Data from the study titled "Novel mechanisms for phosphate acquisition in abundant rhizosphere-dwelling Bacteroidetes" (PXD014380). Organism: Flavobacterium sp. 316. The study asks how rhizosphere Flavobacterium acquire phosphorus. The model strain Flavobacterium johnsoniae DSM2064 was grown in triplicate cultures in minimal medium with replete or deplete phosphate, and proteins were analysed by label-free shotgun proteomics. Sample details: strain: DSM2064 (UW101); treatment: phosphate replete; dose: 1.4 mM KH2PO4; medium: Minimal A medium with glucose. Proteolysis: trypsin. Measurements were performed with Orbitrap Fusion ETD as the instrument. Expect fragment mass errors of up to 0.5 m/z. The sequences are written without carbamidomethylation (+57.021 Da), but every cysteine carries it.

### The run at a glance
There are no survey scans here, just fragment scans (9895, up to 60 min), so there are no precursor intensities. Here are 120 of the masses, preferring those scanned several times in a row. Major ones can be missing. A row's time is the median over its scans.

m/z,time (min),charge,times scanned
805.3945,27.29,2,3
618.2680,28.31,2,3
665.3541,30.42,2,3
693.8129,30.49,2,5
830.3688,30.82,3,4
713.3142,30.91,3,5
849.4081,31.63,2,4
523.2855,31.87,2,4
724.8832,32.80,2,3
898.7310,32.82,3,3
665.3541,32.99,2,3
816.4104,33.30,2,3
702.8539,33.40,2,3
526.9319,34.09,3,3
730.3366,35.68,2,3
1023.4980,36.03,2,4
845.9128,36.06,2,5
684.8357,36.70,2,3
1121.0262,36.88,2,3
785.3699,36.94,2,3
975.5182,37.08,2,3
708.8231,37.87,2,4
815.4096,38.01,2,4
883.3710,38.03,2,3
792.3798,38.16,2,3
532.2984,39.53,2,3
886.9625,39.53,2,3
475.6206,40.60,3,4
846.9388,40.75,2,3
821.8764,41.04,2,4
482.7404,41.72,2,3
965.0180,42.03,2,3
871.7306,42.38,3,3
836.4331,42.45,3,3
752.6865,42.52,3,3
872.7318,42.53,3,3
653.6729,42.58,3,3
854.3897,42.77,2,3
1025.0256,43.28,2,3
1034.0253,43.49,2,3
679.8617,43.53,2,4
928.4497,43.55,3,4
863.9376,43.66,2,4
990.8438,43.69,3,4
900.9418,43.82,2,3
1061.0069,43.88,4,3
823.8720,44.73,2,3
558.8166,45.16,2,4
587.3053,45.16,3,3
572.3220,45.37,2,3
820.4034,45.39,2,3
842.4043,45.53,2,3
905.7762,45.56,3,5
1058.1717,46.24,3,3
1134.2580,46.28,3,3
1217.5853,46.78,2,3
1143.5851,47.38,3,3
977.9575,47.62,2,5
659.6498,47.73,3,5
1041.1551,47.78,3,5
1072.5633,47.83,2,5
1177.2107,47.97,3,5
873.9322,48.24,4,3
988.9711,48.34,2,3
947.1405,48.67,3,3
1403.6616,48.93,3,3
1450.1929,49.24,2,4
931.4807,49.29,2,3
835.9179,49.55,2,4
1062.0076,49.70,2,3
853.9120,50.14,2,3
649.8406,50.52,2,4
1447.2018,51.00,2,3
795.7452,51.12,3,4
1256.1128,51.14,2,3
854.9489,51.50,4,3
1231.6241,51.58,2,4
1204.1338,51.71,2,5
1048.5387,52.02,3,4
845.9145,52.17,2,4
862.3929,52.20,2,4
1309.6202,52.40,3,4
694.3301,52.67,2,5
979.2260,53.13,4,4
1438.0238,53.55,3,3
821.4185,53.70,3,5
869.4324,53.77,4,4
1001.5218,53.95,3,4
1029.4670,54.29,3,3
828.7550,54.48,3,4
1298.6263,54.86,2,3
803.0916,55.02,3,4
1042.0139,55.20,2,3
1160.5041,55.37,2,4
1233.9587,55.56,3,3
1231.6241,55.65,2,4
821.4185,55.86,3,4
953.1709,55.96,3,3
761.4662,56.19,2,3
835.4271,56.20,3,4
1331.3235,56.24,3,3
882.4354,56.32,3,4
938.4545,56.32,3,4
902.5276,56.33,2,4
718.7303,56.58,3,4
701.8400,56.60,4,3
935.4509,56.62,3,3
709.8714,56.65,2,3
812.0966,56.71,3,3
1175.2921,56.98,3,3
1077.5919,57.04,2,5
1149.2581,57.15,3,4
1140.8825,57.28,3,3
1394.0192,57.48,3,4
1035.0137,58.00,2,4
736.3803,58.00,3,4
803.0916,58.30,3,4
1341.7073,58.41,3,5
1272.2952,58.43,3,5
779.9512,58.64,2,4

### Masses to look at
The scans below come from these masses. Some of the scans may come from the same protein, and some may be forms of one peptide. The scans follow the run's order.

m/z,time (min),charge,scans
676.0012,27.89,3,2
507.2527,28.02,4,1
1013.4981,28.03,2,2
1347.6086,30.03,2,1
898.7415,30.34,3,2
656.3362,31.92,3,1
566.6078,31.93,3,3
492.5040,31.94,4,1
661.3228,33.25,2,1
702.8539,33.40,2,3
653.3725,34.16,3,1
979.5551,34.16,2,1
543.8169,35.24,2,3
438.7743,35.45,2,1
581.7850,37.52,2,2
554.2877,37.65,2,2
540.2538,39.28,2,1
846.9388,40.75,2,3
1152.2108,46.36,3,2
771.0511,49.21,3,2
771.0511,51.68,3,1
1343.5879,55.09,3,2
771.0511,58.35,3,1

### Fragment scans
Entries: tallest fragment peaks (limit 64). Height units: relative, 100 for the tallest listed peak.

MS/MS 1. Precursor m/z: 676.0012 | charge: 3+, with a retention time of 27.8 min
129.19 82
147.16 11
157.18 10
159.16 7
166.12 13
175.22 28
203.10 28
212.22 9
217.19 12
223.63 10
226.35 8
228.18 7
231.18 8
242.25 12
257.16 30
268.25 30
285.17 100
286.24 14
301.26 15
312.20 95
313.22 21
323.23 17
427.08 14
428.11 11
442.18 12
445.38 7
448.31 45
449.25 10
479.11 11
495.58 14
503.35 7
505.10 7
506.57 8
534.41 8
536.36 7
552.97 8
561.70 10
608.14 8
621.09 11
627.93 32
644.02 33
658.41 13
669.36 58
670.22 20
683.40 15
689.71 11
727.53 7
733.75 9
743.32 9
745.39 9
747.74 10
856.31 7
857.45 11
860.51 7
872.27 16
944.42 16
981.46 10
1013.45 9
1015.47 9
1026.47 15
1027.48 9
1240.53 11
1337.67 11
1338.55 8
Likeliest peptide: FHYLKPPKAGGSGGSDDHR 99%
Protein: Pectate lyase (SAMN02927916_1365, A0ABY0LHB7, Flavobacterium anhuiense)
Labelled peaks: 157.18 = y1-H2O, 175.22 = y1, 257.16 = a2, 285.17 = b2, 312.20 = y2, 448.31 = b3, 449.25 = b3 M+1, 506.57 = b8 2+, 621.09 = y13 2+, 669.36 = y14 2+, 743.32 = y7, 944.42 = y10, 1015.47 = y11, 1240.53 = y13, 1337.67 = y14, 1338.55 = y14 M+1

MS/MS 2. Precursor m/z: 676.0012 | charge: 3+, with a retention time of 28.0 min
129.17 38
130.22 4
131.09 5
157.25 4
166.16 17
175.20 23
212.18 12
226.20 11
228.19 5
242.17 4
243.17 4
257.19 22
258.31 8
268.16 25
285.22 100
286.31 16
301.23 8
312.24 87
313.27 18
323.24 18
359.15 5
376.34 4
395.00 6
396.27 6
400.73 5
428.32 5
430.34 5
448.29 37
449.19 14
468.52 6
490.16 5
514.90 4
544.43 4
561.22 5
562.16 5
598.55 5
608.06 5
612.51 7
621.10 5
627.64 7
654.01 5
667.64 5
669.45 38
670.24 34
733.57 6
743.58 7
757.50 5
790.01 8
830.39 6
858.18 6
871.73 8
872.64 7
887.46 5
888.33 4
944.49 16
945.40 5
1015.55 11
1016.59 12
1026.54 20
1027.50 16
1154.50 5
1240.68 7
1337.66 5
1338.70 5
The same precursor as scan 1 and at about the same time. The peaks in common include that scan's b3, y1, y2, y10, y11, y13, y14 and y14 2+.
Likeliest peptide: FHYLKPPKAGGSGGSDDHR 99%
Protein: Pectate lyase (SAMN02927916_1365, A0ABY0LHB7, Flavobacterium anhuiense)
Labelled peaks: 175.20 = y1, 257.19 = a2, 268.16 = b2-NH3, 285.22 = b2, 312.24 = y2, 430.34 = b3-H2O, 448.29 = b3, 449.19 = b3 M+1, 669.45 = y14 2+, 733.57 = y15 2+, 790.01 = y16 2+, 830.39 = y8, 858.18 = b17 2+, 871.73 = y17 2+, 887.46 = y9, 944.49 = y10, 945.40 = y10 M+1, 1015.55 = y11, 1240.68 = y13, 1337.66 = y14, 1338.70 = y14 M+1

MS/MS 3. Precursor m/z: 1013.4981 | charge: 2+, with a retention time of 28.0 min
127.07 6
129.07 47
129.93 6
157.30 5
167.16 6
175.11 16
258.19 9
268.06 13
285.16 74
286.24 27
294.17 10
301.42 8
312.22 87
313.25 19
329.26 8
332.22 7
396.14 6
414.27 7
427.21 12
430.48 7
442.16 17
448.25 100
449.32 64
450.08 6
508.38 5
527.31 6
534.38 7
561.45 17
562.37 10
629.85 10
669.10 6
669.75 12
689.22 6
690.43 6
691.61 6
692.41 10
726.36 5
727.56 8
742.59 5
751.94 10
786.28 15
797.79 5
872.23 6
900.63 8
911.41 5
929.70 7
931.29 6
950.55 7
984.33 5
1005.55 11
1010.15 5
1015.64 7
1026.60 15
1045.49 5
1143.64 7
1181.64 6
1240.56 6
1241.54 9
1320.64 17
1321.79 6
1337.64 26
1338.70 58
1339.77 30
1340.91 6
Same neutral mass as scan 1, in a different charge state and at about the same time. The peaks in common include that scan's b2, b3, y1, y2, y13, y14 and y14 2+.
Likeliest peptide: FHYLKPPKAGGSGGSDDHR 99%
Protein: Pectate lyase (SAMN02927916_1365, A0ABY0LHB7, Flavobacterium anhuiense)
Labelled peaks: 175.11 = y1, 285.16 = b2, 294.17 = y2-H2O, 312.22 = y2, 427.21 = y3, 448.25 = b3, 508.38 = y11 2+, 561.45 = b4 or b10-H2O 2+, 669.75 = y14 2+, 726.36 = y7-NH3, 786.28 = b6, 1143.64 = y12, 1240.56 = y13, 1320.64 = y14-NH3, 1321.79 = y14-NH3 M+1, 1337.64 = y14

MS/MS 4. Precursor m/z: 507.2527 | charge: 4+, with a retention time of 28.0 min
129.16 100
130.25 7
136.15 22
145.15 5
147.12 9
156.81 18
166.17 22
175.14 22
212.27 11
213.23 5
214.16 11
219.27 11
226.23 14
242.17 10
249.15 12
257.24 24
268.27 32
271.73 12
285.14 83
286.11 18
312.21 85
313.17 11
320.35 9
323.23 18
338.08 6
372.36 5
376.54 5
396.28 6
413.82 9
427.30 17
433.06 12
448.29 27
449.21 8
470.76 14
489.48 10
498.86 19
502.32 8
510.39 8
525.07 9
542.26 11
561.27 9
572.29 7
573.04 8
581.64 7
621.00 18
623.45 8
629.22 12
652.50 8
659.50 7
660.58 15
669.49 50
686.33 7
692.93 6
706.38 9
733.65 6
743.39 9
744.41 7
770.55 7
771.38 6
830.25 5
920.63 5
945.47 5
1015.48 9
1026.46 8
The same neutral mass as scan 3, in a different charge state and at about the same time. Shared peaks include scan 3's b2, b3, y1, y2, y3 and y14 2+.
Likeliest peptide: FHYLKPPKAGGSGGSDDHR 99%
Protein: Pectate lyase (SAMN02927916_1365, A0ABY0LHB7, Flavobacterium anhuiense)
Labelled peaks: 136.15 = immonium Y, 156.81 = y2 2+, 175.14 = y1, 214.16 = y3 2+, 257.24 = a2, 271.73 = y4 2+, 285.14 = b2, 312.21 = y2, 372.36 = y7 2+, 427.30 = y3, 448.29 = b3, 449.21 = b3 M+1, 489.48 = y15 3+, 542.26 = y4, 561.27 = b4, 572.29 = y12 2+, 621.00 = y13 2+, 629.22 = y5, 669.49 = y14 2+, 686.33 = y6, 733.65 = y15 2+, 830.25 = y8, 1015.48 = y11

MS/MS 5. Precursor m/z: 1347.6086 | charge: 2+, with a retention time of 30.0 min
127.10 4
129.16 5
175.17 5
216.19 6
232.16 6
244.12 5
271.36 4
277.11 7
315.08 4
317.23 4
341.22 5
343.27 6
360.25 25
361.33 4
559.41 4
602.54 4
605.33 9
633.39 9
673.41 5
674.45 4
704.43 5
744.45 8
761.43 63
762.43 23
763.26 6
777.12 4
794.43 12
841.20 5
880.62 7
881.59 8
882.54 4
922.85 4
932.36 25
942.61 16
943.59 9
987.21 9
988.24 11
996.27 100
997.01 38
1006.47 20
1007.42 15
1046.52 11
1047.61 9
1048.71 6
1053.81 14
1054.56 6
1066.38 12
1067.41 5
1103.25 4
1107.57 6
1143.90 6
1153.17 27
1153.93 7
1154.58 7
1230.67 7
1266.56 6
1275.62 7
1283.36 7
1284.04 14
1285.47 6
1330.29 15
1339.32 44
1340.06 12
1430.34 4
Likeliest peptide: AGGSGGSDDHRYSNLIGSSDGATGDRGK 90%
Protein: Pectate lyase (SAMN02927916_1365, A0ABY0LHB7, Flavobacterium anhuiense)
Labelled peaks: 343.27 = y3-NH3, 360.25 = y3, 361.33 = y3 M+1, 633.39 = y6, 704.43 = y7, 744.45 = y8-NH3, 761.43 = y8, 762.43 = y8 M+1, 794.43 = b16 2+, 841.20 = b10, 987.21 = y19-H2O 2+ or b21-H2O 2+, 996.27 = y19 2+ or b21 2+, 1053.81 = y20 2+, 1107.57 = y12, 1154.58 = y22 2+, 1230.67 = b13-NH3, 1284.04 = y26 2+

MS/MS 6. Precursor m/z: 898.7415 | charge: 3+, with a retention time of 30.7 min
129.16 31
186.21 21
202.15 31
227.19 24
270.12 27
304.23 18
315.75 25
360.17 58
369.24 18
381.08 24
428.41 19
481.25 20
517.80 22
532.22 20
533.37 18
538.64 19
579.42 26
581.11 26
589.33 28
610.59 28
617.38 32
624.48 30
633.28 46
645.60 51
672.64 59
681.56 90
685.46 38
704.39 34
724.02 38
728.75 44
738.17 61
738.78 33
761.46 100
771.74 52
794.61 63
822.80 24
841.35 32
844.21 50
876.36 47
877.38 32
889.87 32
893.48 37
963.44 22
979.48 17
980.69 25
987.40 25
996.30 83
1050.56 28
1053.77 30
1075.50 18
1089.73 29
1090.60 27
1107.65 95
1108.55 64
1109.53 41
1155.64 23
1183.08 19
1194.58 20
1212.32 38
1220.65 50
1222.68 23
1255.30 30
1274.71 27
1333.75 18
Same neutral mass as scan 5, in a different charge state. The peaks in common include that scan's b10, b16 2+, y3, y6, y8, y12 and y20 2+.
Likeliest peptide: AGGSGGSDDHRYSNLIGSSDGATGDRGK 99%
Protein: Pectate lyase (SAMN02927916_1365, A0ABY0LHB7, Flavobacterium anhuiense)
Labelled peaks: 129.16 = b2, 186.21 = b3 or y2-H2O, 360.17 = y3, 369.24 = b6-H2O, 532.22 = y5, 581.11 = b12 2+, 589.33 = b8, 624.48 = b13 2+, 633.28 = y6, 645.60 = b20 3+, 681.56 = b14 2+, 704.39 = y7 or b9, 738.17 = b15 2+, 761.46 = y8, 794.61 = b16 2+, 822.80 = b17 2+, 841.35 = b10, 876.36 = y9, 877.38 = y9 M+1, 963.44 = y10, 979.48 = b11-H2O, 996.30 = y19 2+ or b21 2+, 1050.56 = y11, 1053.77 = y20 2+, 1107.65 = y12, 1108.55 = y12 M+1, 1183.08 = y23 2+, 1220.65 = y13, 1255.30 = y25 2+, 1274.71 = b27 2+ or y26-H2O 2+, 1333.75 = y14

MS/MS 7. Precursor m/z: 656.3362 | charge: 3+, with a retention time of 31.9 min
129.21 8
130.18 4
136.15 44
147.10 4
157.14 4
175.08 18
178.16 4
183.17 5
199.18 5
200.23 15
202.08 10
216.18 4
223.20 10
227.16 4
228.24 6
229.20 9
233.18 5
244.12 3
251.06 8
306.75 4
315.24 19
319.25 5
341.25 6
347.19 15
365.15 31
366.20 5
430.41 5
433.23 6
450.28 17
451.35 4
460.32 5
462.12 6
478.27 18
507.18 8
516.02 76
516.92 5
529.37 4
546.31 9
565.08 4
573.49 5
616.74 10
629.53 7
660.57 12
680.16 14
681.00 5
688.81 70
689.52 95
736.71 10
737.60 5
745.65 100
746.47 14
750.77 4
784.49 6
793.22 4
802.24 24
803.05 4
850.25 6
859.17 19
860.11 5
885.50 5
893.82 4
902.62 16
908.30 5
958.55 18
Likeliest peptide: YSNLIGSSDGATGDRGKLR 99%
Protein: Pectate lyase (SAMN02927916_1365, A0ABY0LHB7, Flavobacterium anhuiense)
Labelled peaks: 136.15 = immonium Y, 157.14 = y1-H2O, 175.08 = y1, 223.20 = a2, 233.18 = b2-H2O, 251.06 = b2, 315.24 = y5 2+, 347.19 = b3-H2O, 365.15 = b3, 366.20 = b3 M+1, 450.28 = a4, 478.27 = b4, 516.02 = y10 2+, 616.74 = y12 2+, 629.53 = y5, 660.57 = y13 2+, 688.81 = y14 2+, 745.65 = y15 2+, 784.49 = y7-NH3, 802.24 = y16 2+, 859.17 = y17 2+, 885.50 = y8-NH3, 902.62 = y8 or y18 2+

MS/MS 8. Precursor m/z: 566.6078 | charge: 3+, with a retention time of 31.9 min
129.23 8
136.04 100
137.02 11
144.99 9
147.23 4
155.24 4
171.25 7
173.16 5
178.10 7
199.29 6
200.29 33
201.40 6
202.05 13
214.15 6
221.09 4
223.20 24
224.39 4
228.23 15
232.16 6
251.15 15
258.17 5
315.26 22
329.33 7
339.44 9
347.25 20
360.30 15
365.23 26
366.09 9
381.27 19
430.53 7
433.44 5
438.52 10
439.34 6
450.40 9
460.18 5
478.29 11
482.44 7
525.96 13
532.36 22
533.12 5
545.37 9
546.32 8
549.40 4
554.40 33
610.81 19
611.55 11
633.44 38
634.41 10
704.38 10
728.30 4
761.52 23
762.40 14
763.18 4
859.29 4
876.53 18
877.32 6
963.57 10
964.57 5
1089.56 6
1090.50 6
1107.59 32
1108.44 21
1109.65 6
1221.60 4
Compared with scan 7, this peptide measures about 269.19 Da lighter. Shared peaks include scan 7's b2, b3 and b4. Shifted by that mass, divided by the ion's charge: that scan's y5 to 360.30 (y3 here), y10 2+ to 381.27 (y8 2+ here), y12 2+ to 482.44 (y10 2+ here), y13 2+ to 525.96 (y11 2+ here), y14 2+ to 554.40 (y12 2+ here).
Likeliest peptide: YSNLIGSSDGATGDRGK 99%
Protein: Pectate lyase (SAMN02927916_1365, A0ABY0LHB7, Flavobacterium anhuiense)
Labelled peaks: 129.23 = y1-H2O, 136.04 = immonium Y, 147.23 = y1, 223.20 = a2, 251.15 = b2, 347.25 = b3-H2O, 360.30 = y3, 365.23 = b3, 366.09 = b3 M+1, 381.27 = y8 2+, 478.29 = b4, 482.44 = y10 2+, 525.96 = y11 2+, 532.36 = y5, 545.37 = y12-H2O 2+, 554.40 = y12 2+, 610.81 = y13 2+, 633.44 = y6, 634.41 = y6 M+1, 704.38 = y7, 761.52 = y8, 762.40 = y8 M+1, 876.53 = y9, 963.57 = y10, 964.57 = y10 M+1, 1089.56 = y12-H2O, 1107.59 = y12, 1108.44 = y12 M+1

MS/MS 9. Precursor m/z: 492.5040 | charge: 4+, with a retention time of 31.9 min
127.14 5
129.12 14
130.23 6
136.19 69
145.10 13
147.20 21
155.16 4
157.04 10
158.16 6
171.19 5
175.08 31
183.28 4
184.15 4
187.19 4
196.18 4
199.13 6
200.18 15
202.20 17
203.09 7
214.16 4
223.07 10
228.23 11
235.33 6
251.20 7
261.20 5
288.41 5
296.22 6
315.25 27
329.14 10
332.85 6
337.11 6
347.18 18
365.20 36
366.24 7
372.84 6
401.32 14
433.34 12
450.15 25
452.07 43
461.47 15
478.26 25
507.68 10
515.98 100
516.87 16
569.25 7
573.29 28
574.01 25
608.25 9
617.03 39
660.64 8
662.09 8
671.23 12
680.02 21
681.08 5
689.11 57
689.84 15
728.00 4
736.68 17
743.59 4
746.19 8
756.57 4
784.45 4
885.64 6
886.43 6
Same neutral mass as scan 7, at another charge and at about the same time. Shared peaks include scan 7's b3, b4, y1, y5 2+, y10 2+, y12 2+, y13 2+ and y14 2+.
Likeliest peptide: YSNLIGSSDGATGDRGKLR 99%
Protein: Pectate lyase (SAMN02927916_1365, A0ABY0LHB7, Flavobacterium anhuiense)
Labelled peaks: 136.19 = immonium Y, 157.04 = y1-H2O, 175.08 = y1, 223.07 = a2, 251.20 = b2, 288.41 = y2, 315.25 = y5 2+, 337.11 = a3, 347.18 = b3-H2O, 365.20 = b3, 366.24 = b3 M+1, 372.84 = y6 2+, 401.32 = y7 2+, 452.07 = y8 2+, 478.26 = b4, 515.98 = y10 2+, 617.03 = y12 2+, 660.64 = y13 2+, 680.02 = y14-H2O 2+, 689.11 = y14 2+, 784.45 = y7-NH3

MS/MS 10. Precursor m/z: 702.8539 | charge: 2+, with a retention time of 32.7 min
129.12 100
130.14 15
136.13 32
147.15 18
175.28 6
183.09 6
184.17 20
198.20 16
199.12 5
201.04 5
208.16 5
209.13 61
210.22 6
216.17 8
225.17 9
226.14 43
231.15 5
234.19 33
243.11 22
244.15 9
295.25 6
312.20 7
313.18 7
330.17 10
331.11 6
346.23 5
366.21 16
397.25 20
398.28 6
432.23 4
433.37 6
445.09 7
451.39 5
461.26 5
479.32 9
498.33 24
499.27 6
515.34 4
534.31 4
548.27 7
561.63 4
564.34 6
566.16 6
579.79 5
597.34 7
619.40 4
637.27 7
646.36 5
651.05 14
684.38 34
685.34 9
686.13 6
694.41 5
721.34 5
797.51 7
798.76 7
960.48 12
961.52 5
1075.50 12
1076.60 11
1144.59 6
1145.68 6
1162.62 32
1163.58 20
Likeliest peptide: NKSDYISVTYSK 99%
Protein: Pectate lyase (SAMN02927916_1365, A0ABY0LHB7, Flavobacterium anhuiense)
Labelled peaks: 129.12 = y1-H2O, 136.13 = immonium Y, 147.15 = y1, 216.17 = y2-H2O, 225.17 = b2-H2O, 226.14 = b2-NH3, 234.19 = y2, 243.11 = b2, 312.20 = b3-H2O, 330.17 = b3, 397.25 = y3, 398.28 = y3 M+1, 445.09 = b4, 498.33 = y4, 499.27 = y4 M+1, 597.34 = y5, 684.38 = y6, 685.34 = y6 M+1, 721.34 = b6, 797.51 = y7, 960.48 = y8, 961.52 = y8 M+1, 1075.50 = y9, 1144.59 = y10-H2O, 1162.62 = y10, 1163.58 = y10 M+1

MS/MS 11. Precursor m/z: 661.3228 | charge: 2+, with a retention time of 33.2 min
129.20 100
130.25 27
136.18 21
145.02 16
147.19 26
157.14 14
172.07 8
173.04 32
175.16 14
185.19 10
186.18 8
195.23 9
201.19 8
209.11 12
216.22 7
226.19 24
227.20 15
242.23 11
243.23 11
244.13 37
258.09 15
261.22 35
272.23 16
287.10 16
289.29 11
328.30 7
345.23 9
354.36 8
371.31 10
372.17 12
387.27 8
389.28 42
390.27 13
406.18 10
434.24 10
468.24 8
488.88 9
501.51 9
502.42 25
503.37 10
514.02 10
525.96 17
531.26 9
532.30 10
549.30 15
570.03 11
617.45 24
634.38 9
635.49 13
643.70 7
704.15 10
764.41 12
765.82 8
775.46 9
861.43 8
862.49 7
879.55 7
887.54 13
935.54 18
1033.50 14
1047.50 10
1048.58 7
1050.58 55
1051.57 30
Likeliest peptide: DGVDGNFDIKNK 99%
Protein: Pectate lyase (SAMN02927916_1365, A0ABY0LHB7, Flavobacterium anhuiense)
Labelled peaks: 129.20 = y1-H2O, 145.02 = a2, 147.19 = y1, 173.04 = b2, 243.23 = y2-H2O, 244.13 = a3, 261.22 = y2, 272.23 = b3, 371.31 = y3-H2O, 387.27 = b4, 389.28 = y3, 390.27 = y3 M+1, 468.24 = y8 2+, 502.42 = y4, 503.37 = y4 M+1, 525.96 = y9 2+, 617.45 = y5, 764.41 = y6, 861.43 = y7-NH3, 935.54 = y8, 1033.50 = y9-NH3 or a10, 1050.58 = y9, 1051.57 = y9 M+1

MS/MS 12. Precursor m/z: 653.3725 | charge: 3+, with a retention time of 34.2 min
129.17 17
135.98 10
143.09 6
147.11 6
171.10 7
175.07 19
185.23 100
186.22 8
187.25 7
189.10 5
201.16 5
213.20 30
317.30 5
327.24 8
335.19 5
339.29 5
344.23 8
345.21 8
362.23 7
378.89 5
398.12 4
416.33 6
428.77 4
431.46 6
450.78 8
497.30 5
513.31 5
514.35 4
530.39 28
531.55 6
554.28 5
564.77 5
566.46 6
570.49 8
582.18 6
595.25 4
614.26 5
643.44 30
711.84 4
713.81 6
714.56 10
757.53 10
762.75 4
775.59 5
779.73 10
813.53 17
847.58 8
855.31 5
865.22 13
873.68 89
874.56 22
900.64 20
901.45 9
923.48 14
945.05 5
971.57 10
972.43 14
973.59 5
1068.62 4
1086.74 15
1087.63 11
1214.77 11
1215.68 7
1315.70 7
Likeliest peptide: LVSTNQTKDASGIINIKR 99%
Protein: Pectate lyase (SAMN02927916_1365, A0ABY0LHB7, Flavobacterium anhuiense)
Labelled peaks: 175.07 = y1, 185.23 = a2, 213.20 = b2, 378.89 = y6 2+, 416.33 = y3, 450.78 = y8 2+, 497.30 = b5-H2O, 513.31 = y4-NH3, 530.39 = y4, 531.55 = y4 M+1, 643.44 = y5, 779.73 = y14 2+, 813.53 = y7, 873.68 = y16 2+, 900.64 = y8, 901.45 = y8 M+1, 923.48 = y17 2+, 971.57 = y9, 1068.62 = y10-H2O, 1086.74 = y10, 1087.63 = y10 M+1, 1214.77 = y11, 1215.68 = y11 M+1, 1315.70 = b13

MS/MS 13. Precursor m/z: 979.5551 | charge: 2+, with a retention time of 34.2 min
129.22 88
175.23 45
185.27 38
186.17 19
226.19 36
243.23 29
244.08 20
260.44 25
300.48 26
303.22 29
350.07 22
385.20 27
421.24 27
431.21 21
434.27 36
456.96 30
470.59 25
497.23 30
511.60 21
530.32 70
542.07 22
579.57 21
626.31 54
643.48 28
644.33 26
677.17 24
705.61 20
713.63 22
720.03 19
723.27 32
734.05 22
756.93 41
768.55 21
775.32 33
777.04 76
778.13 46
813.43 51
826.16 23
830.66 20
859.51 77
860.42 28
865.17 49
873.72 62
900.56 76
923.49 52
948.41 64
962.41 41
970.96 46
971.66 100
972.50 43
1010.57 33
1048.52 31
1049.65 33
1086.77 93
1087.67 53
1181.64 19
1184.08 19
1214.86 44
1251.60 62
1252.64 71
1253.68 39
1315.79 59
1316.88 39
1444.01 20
The same neutral mass as scan 12, in a different charge state and at about the same time. Shared peaks include that scan's y1, y4, y7, y8, y9, y10, y11 and y16 2+.
Likeliest peptide: LVSTNQTKDASGIINIKR 99%
Protein: Pectate lyase (SAMN02927916_1365, A0ABY0LHB7, Flavobacterium anhuiense)
Labelled peaks: 175.23 = y1, 185.27 = a2, 300.48 = b3, 303.22 = y2, 530.32 = y4, 626.31 = b6-NH3, 643.48 = y5 or b6, 713.63 = y13-H2O 2+, 813.43 = y7, 873.72 = y16 2+, 900.56 = y8, 970.96 = p-H2O 2+, 971.66 = y9, 972.50 = y9 M+1, 1086.77 = y10, 1087.67 = y10 M+1, 1214.86 = y11, 1315.79 = y12 or b13, 1444.01 = y13

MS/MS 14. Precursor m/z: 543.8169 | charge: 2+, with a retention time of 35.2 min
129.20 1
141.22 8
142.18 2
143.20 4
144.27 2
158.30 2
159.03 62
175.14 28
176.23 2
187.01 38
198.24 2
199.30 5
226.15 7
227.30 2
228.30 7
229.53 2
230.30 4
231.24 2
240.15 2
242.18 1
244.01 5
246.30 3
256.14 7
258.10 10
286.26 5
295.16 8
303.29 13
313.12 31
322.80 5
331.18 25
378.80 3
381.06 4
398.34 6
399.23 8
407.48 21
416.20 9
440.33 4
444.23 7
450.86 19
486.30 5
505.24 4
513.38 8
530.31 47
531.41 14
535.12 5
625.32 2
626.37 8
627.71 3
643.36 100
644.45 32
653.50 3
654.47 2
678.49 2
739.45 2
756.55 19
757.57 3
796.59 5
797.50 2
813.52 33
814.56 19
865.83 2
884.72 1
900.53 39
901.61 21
Compared with scan 13, the neutral mass is about 871.48 Da lighter. Shared peaks include that scan's y1, y2, y4, y7 and y8.
Likeliest peptide: DASGIINIKR 99%
Protein: Pectate lyase (SAMN02927916_1365, A0ABY0LHB7, Flavobacterium anhuiense)
Labelled peaks: 159.03 = a2, 175.14 = y1, 187.01 = b2, 256.14 = b3-H2O, 286.26 = y2-NH3, 303.29 = y2, 313.12 = b4-H2O, 331.18 = b4, 378.80 = y6 2+, 398.34 = y3-H2O, 399.23 = y3-NH3, 407.48 = y7 2+, 416.20 = y3, 444.23 = b5, 450.86 = y8 2+, 486.30 = y9 2+, 513.38 = y4-NH3, 530.31 = y4, 531.41 = y4 M+1, 626.37 = y5-NH3, 643.36 = y5, 644.45 = y5 M+1, 739.45 = y6-NH3, 756.55 = y6, 757.57 = y6 M+1, 813.52 = y7, 814.56 = y7 M+1, 900.53 = y8, 901.61 = y8 M+1

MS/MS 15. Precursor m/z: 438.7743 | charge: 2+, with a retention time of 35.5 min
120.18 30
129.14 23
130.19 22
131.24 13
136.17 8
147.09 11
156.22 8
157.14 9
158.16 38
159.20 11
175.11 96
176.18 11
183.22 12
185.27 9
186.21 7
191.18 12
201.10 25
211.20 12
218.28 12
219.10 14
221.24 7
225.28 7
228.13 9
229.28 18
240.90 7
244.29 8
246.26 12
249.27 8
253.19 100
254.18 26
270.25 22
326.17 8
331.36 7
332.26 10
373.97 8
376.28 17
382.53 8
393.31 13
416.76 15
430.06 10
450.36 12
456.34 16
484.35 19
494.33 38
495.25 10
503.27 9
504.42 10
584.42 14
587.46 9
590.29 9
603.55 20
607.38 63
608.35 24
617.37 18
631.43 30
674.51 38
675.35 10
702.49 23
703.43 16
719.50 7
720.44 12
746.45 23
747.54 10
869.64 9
Likeliest peptide: LRITFAR 99%
Protein: Pectate lyase (SAMN02927916_1365, A0ABY0LHB7, Flavobacterium anhuiense)
Labelled peaks: 120.18 = immonium F, 157.14 = y1-H2O, 158.16 = y1-NH3, 175.11 = y1, 228.13 = y2-H2O, 246.26 = y2, 253.19 = b2-NH3, 270.25 = b2, 382.53 = y6 2+, 393.31 = y3, 430.06 = p-H2O 2+, 484.35 = b4, 494.33 = y4, 495.25 = y4 M+1, 607.38 = y5, 608.35 = y5 M+1, 631.43 = b5, 674.51 = a6, 702.49 = b6, 746.45 = y6-NH3, 747.54 = y6-NH3 M+1

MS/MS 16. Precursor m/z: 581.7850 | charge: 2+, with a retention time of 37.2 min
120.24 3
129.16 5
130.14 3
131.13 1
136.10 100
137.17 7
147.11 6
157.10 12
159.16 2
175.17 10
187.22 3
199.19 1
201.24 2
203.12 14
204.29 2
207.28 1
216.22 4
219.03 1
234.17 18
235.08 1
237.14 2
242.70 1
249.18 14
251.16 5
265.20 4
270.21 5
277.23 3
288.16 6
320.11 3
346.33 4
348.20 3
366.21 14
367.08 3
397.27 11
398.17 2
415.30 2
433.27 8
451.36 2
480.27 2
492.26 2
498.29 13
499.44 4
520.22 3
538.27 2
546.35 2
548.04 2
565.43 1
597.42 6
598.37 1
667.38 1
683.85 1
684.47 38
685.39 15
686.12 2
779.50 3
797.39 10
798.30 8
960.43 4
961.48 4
Relative to scan 10, this peptide measures about 242.14 Da lighter. Recurring here: scan 10's y1, y2, y3, y4, y5, y6 and y7. Shifted by that mass: scan 10's b4 to 203.12 (b2 here).
Likeliest peptide: SDYISVTYSK 99%
Protein: Pectate lyase (SAMN02927916_1365, A0ABY0LHB7, Flavobacterium anhuiense)
Labelled peaks: 129.16 = y1-H2O, 136.10 = immonium Y, 147.11 = y1, 175.17 = a2, 203.12 = b2, 216.22 = y2-H2O, 234.17 = y2, 348.20 = b3-H2O, 366.21 = b3, 367.08 = b3 M+1, 397.27 = y3, 398.17 = y3 M+1, 451.36 = a4, 480.27 = y4-H2O, 498.29 = y4, 499.44 = y4 M+1, 597.42 = y5, 598.37 = y5 M+1, 684.47 = y6, 685.39 = y6 M+1, 779.50 = y7-H2O, 797.39 = y7

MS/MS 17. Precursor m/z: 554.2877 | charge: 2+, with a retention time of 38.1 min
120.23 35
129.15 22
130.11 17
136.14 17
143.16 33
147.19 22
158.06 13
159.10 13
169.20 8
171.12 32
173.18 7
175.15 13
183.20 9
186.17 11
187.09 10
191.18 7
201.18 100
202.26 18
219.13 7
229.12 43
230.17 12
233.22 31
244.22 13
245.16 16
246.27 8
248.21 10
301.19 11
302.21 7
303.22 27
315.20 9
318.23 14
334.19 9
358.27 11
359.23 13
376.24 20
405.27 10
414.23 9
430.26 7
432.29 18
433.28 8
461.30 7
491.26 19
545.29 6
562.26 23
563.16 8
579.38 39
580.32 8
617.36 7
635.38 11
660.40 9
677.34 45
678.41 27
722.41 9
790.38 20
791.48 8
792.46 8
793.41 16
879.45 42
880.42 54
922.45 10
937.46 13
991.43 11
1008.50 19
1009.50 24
Likeliest peptide: VESNVFEGVK 99%
Protein: Pectate lyase (SAMN02927916_1365, A0ABY0LHB7, Flavobacterium anhuiense)
Labelled peaks: 120.23 = immonium F, 129.15 = y1-H2O, 147.19 = y1, 201.18 = a2, 229.12 = b2, 303.22 = y3, 414.23 = y4-H2O, 430.26 = b4, 432.29 = y4, 545.29 = p-H2O 2+, 562.26 = y5-NH3, 563.16 = y5-NH3 M+1, 579.38 = y5, 580.32 = y5 M+1, 660.40 = y6-H2O, 678.41 = y6, 792.46 = y7, 879.45 = y8, 1008.50 = y9

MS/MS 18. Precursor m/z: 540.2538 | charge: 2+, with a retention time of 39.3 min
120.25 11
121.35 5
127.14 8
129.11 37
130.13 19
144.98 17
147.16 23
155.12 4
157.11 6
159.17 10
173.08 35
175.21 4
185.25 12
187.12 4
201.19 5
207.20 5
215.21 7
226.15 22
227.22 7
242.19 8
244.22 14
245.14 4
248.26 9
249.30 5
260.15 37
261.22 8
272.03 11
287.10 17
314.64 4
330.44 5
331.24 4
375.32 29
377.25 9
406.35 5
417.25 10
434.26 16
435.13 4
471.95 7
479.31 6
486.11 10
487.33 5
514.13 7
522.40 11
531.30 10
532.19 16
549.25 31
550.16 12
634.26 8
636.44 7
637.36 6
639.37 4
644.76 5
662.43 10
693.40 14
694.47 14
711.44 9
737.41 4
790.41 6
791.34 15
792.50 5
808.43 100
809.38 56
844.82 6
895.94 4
Relative to scan 11, the neutral mass is about 242.14 Da lighter. The peaks in common include scan 11's b2, b3 and y1. Moved by the same mass: scan 11's y4 to 260.15 (y2 here), y5 to 375.32 (y3 here), y6 to 522.40 (y4 here), y8 to 693.40 (y6 here), y9 to 808.43 (y7 here).
Likeliest peptide: DGVDGNFDIK 99%
Protein: Pectate lyase (SAMN02927916_1365, A0ABY0LHB7, Flavobacterium anhuiense)
Labelled peaks: 120.25 = immonium F, 129.11 = y1-H2O, 144.98 = a2, 147.16 = y1, 155.12 = b2-H2O, 173.08 = b2, 242.19 = y2-H2O, 244.22 = a3, 260.15 = y2, 272.03 = b3, 375.32 = y3, 522.40 = y4, 531.30 = p-H2O 2+, 636.44 = y5, 693.40 = y6, 790.41 = y7-H2O, 808.43 = y7, 809.38 = y7 M+1

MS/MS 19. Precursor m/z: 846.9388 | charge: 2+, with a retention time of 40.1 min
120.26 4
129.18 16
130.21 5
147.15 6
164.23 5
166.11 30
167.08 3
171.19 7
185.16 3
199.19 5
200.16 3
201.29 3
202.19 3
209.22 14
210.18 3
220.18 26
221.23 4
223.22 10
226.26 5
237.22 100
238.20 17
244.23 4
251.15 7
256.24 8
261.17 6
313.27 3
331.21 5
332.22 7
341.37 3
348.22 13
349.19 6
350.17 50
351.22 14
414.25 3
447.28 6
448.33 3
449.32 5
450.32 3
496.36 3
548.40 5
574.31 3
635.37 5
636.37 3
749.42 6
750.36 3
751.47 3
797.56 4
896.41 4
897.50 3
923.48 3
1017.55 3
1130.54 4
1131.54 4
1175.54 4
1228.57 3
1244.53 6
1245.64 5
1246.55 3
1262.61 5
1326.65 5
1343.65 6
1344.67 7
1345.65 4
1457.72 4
Likeliest peptide: VHIVNSFFNSTVSNK 99%
Protein: Pectate lyase (SAMN02927916_1365, A0ABY0LHB7, Flavobacterium anhuiense)
Labelled peaks: 129.18 = y1-H2O, 147.15 = y1, 209.22 = a2, 220.18 = b2-NH3, 237.22 = b2, 244.23 = y2-NH3, 261.17 = y2, 331.21 = y3-NH3, 332.22 = b3-H2O, 348.22 = y3, 350.17 = b3, 351.22 = b3 M+1, 447.28 = y4, 449.32 = b4, 548.40 = y5, 635.37 = y6, 749.42 = y7, 750.36 = y7 M+1, 896.41 = y8, 897.50 = y8 M+1, 1130.54 = y10, 1228.57 = b11-H2O, 1244.53 = y11, 1245.64 = y11 M+1, 1326.65 = y12-NH3, 1343.65 = y12

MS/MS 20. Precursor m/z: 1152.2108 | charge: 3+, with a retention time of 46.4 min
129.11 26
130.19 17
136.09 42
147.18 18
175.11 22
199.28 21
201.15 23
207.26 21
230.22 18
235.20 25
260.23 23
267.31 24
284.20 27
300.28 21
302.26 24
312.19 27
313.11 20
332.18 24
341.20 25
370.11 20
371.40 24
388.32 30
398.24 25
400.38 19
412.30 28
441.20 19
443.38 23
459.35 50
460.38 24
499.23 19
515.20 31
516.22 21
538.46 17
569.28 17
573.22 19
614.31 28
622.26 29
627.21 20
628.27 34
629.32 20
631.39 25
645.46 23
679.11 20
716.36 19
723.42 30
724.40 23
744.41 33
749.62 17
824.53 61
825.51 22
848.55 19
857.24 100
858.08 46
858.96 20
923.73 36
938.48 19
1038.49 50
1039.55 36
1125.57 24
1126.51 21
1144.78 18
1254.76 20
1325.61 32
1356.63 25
Likeliest peptide: IGNCAEVPGWASQNGGTTGGGSAAETTVTTYAQLK 90%
Protein: a variant or close relative of Pectate lyase (SAMN02927916_1365, A0ABY0LHB7, Flavobacterium anhuiense)
Labelled peaks: 129.11 = y1-H2O, 136.09 = immonium Y, 147.18 = y1, 230.22 = y4 2+, 260.23 = y2, 388.32 = y3, 459.35 = y4, 499.23 = b5-NH3, 628.27 = b6-NH3 or y11 2+, 645.46 = b6, 716.36 = a7, 723.42 = y6, 744.41 = b7, 824.53 = y7, 825.51 = y7 M+1, 923.73 = y8, 1125.57 = y10, 1126.51 = y10 M+1, 1254.76 = y11, 1325.61 = y12, 1356.63 = y28 2+

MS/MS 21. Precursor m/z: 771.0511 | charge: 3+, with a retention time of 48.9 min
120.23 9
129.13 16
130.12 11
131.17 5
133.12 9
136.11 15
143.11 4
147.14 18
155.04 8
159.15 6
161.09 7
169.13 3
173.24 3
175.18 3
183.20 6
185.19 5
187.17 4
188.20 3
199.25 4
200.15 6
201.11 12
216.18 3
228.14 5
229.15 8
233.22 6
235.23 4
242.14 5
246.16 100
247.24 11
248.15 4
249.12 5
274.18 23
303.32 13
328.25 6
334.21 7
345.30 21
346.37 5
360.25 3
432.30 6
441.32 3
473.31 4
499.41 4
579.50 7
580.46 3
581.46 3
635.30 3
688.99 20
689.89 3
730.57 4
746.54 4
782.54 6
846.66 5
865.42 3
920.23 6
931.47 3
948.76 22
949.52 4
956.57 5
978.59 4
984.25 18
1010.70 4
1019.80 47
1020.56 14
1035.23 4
Relative to scan 17, this peptide measures about 1203.57 Da heavier. Recurring here: that scan's y1, y3, y4 and y5.
Likeliest peptide: CIAAGFEAN[+0.9840]IRVESNVFEGVK 75% / CIAAGFEANIRVESN[+0.9840]VFEGVK 20%
The site of the modification is ambiguous.
Protein: Pectate lyase (SAMN02927916_1365, A0ABY0LHB7, Flavobacterium anhuiense)
Labelled peaks for the leading candidate: 120.23 = immonium F, 129.13 = y1-H2O, 133.12 = a1, 147.14 = y1, 229.15 = y2-NH3, 246.16 = y2 or a2, 274.18 = b2, 303.32 = y3, 345.30 = b3, 432.30 = y4, 473.31 = b5, 579.50 = y5, 580.46 = y5 M+1, 688.99 = y12 2+, 746.54 = y13 2+, 846.66 = y15 2+, 920.23 = y16 2+, 948.76 = y17 2+, 984.25 = y18 2+, 1019.80 = y19 2+

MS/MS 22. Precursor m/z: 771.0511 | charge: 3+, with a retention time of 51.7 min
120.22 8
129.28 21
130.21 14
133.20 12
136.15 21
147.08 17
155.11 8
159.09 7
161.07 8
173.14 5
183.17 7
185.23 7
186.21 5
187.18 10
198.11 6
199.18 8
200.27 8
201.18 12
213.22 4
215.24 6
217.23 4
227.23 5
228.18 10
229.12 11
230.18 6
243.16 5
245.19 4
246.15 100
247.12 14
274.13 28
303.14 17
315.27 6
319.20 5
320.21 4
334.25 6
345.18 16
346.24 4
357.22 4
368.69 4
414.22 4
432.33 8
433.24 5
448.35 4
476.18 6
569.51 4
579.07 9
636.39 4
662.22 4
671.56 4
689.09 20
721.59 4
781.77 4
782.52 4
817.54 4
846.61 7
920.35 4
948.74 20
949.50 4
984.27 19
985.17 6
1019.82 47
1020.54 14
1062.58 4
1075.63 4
Compared with scan 17, the neutral mass is about 1203.57 Da heavier. The peaks in common include scan 17's y1, y3 and y4.
Likeliest peptide: CIAAGFEAN[+0.9840]IRVESNVFEGVK 65% / CIAAGFEANIRVESN[+0.9840]VFEGVK 30%
The site of the modification is ambiguous.
Protein: Pectate lyase (SAMN02927916_1365, A0ABY0LHB7, Flavobacterium anhuiense)
Labelled peaks for the leading candidate: 120.22 = immonium F, 147.08 = y1, 228.18 = y2-H2O, 229.12 = y2-NH3, 246.15 = y2, 274.13 = b2, 303.14 = y3, 345.18 = b3, 414.22 = y4-H2O, 432.33 = y4, 689.09 = y12 2+, 817.54 = b15 2+, 846.61 = y15 2+, 948.74 = y17 2+, 984.27 = y18 2+, 1019.82 = y19 2+

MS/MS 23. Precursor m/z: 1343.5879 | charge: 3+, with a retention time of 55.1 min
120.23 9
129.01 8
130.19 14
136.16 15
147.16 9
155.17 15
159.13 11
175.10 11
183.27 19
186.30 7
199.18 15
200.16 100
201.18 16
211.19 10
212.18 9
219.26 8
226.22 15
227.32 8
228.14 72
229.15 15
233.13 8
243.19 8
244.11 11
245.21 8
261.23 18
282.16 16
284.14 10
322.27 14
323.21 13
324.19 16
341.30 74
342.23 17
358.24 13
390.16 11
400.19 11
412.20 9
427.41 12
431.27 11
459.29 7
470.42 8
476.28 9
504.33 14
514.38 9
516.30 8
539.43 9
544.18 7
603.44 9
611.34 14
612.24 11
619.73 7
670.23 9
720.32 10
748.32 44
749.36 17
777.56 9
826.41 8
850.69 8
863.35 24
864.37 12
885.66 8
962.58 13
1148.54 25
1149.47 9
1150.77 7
Likeliest peptide: NLIFEGPGAYDTDGWDNAILDECTNVWVDHCEFR 90%
Protein: Pectate lyase (SAMN02927916_1365, A0ABY0LHB7, Flavobacterium anhuiense)
Labelled peaks: 120.23 = immonium F, 136.16 = immonium Y, 159.13 = immonium W, 175.10 = y1, 200.16 = a2, 211.19 = b2-NH3, 226.22 = y3 2+, 228.14 = b2, 322.27 = y2, 341.30 = b3, 470.42 = b4-H2O, 611.34 = y4, 748.32 = y5, 749.36 = y5 M+1, 863.35 = y6, 864.37 = y6 M+1, 962.58 = y7, 1148.54 = y8, 1149.47 = y8 M+1

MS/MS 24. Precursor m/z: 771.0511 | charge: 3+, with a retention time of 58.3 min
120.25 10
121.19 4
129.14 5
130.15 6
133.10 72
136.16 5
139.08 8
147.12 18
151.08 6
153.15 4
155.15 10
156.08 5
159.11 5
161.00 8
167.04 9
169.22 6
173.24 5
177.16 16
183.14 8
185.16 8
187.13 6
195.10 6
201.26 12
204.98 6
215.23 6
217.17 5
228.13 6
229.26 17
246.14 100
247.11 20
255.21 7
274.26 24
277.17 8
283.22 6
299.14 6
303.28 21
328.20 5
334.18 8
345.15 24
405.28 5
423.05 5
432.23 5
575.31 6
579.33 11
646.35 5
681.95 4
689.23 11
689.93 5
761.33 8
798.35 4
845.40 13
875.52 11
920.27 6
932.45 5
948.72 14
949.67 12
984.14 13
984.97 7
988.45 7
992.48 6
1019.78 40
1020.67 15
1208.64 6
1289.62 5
Against scan 17, the neutral mass is about 1203.57 Da heavier. The peaks in common include that scan's y1, y3, y4 and y5.
Likeliest peptide: CIAAGFEANIRVESN[+0.9840]VFEGVK 70% / CIAAGFEAN[+0.9840]IRVESNVFEGVK 20%
The site of the modification is ambiguous.
Protein: Pectate lyase (SAMN02927916_1365, A0ABY0LHB7, Flavobacterium anhuiense)
Labelled peaks for the leading candidate: 120.25 = immonium F, 129.14 = y1-H2O, 130.15 = y1-NH3, 133.10 = a1, 147.12 = y1, 229.26 = y2-NH3, 246.14 = y2 or a2, 274.26 = b2, 303.28 = y3, 345.15 = b3, 432.23 = y4, 579.33 = y5, 689.23 = y12 2+, 920.27 = y16 2+, 948.72 = y17 2+, 984.14 = y18 2+, 992.48 = y9-NH3, 1019.78 = y19 2+

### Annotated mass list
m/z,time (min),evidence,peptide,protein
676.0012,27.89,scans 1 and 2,FHYLKPPKAGGSGGSDDHR,Pectate lyase (A0ABY0LHB7)
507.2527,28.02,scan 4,FHYLKPPKAGGSGGSDDHR,Pectate lyase (A0ABY0LHB7)
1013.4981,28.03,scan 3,FHYLKPPKAGGSGGSDDHR,Pectate lyase (A0ABY0LHB7)
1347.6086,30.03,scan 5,AGGSGGSDDHRYSNLIGSSDGATGDRGK,Pectate lyase (A0ABY0LHB7)
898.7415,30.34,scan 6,AGGSGGSDDHRYSNLIGSSDGATGDRGK,Pectate lyase (A0ABY0LHB7)
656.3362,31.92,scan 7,YSNLIGSSDGATGDRGKLR,Pectate lyase (A0ABY0LHB7)
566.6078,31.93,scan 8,YSNLIGSSDGATGDRGK,Pectate lyase (A0ABY0LHB7)
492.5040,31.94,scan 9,YSNLIGSSDGATGDRGKLR,Pectate lyase (A0ABY0LHB7)
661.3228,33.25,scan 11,DGVDGNFDIKNK,Pectate lyase (A0ABY0LHB7)
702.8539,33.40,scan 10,NKSDYISVTYSK,Pectate lyase (A0ABY0LHB7)
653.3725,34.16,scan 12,LVSTNQTKDASGIINIKR,Pectate lyase (A0ABY0LHB7)
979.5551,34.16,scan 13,LVSTNQTKDASGIINIKR,Pectate lyase (A0ABY0LHB7)
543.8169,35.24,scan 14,DASGIINIKR,Pectate lyase (A0ABY0LHB7)
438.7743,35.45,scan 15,LRITFAR,Pectate lyase (A0ABY0LHB7)
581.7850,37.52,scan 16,SDYISVTYSK,Pectate lyase (A0ABY0LHB7)
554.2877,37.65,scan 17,VESNVFEGVK,Pectate lyase (A0ABY0LHB7)
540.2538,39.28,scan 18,DGVDGNFDIK,Pectate lyase (A0ABY0LHB7)
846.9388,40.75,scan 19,VHIVNSFFNSTVSNK,Pectate lyase (A0ABY0LHB7)
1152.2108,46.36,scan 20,IGNCAEVPGWASQNGGTTGGGSAAETTVTTYAQLK,a variant or close relative of Pectate lyase (A0ABY0LHB7)
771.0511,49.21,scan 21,CIAAGFEAN[+0.9840]IRVESNVFEGVK (site uncertain),Pectate lyase (A0ABY0LHB7)
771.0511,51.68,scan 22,CIAAGFEAN[+0.9840]IRVESNVFEGVK (site uncertain),Pectate lyase (A0ABY0LHB7)
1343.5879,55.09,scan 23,NLIFEGPGAYDTDGWDNAILDECTNVWVDHCEFR,Pectate lyase (A0ABY0LHB7)
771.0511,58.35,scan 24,CIAAGFEANIRVESN[+0.9840]VFEGVK (site uncertain),Pectate lyase (A0ABY0LHB7)

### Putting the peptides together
- Scans 1, 2, 3, 4, 5, 6, 7, 8, 9, 10, 11, 12, 13, 14, 15, 16, 17, 18, 19, 20, 21, 22, 23 and 24: 16 peptides of Pectate lyase (SAMN02927916_1365, A0ABY0LHB7, Flavobacterium anhuiense) or of its close relatives.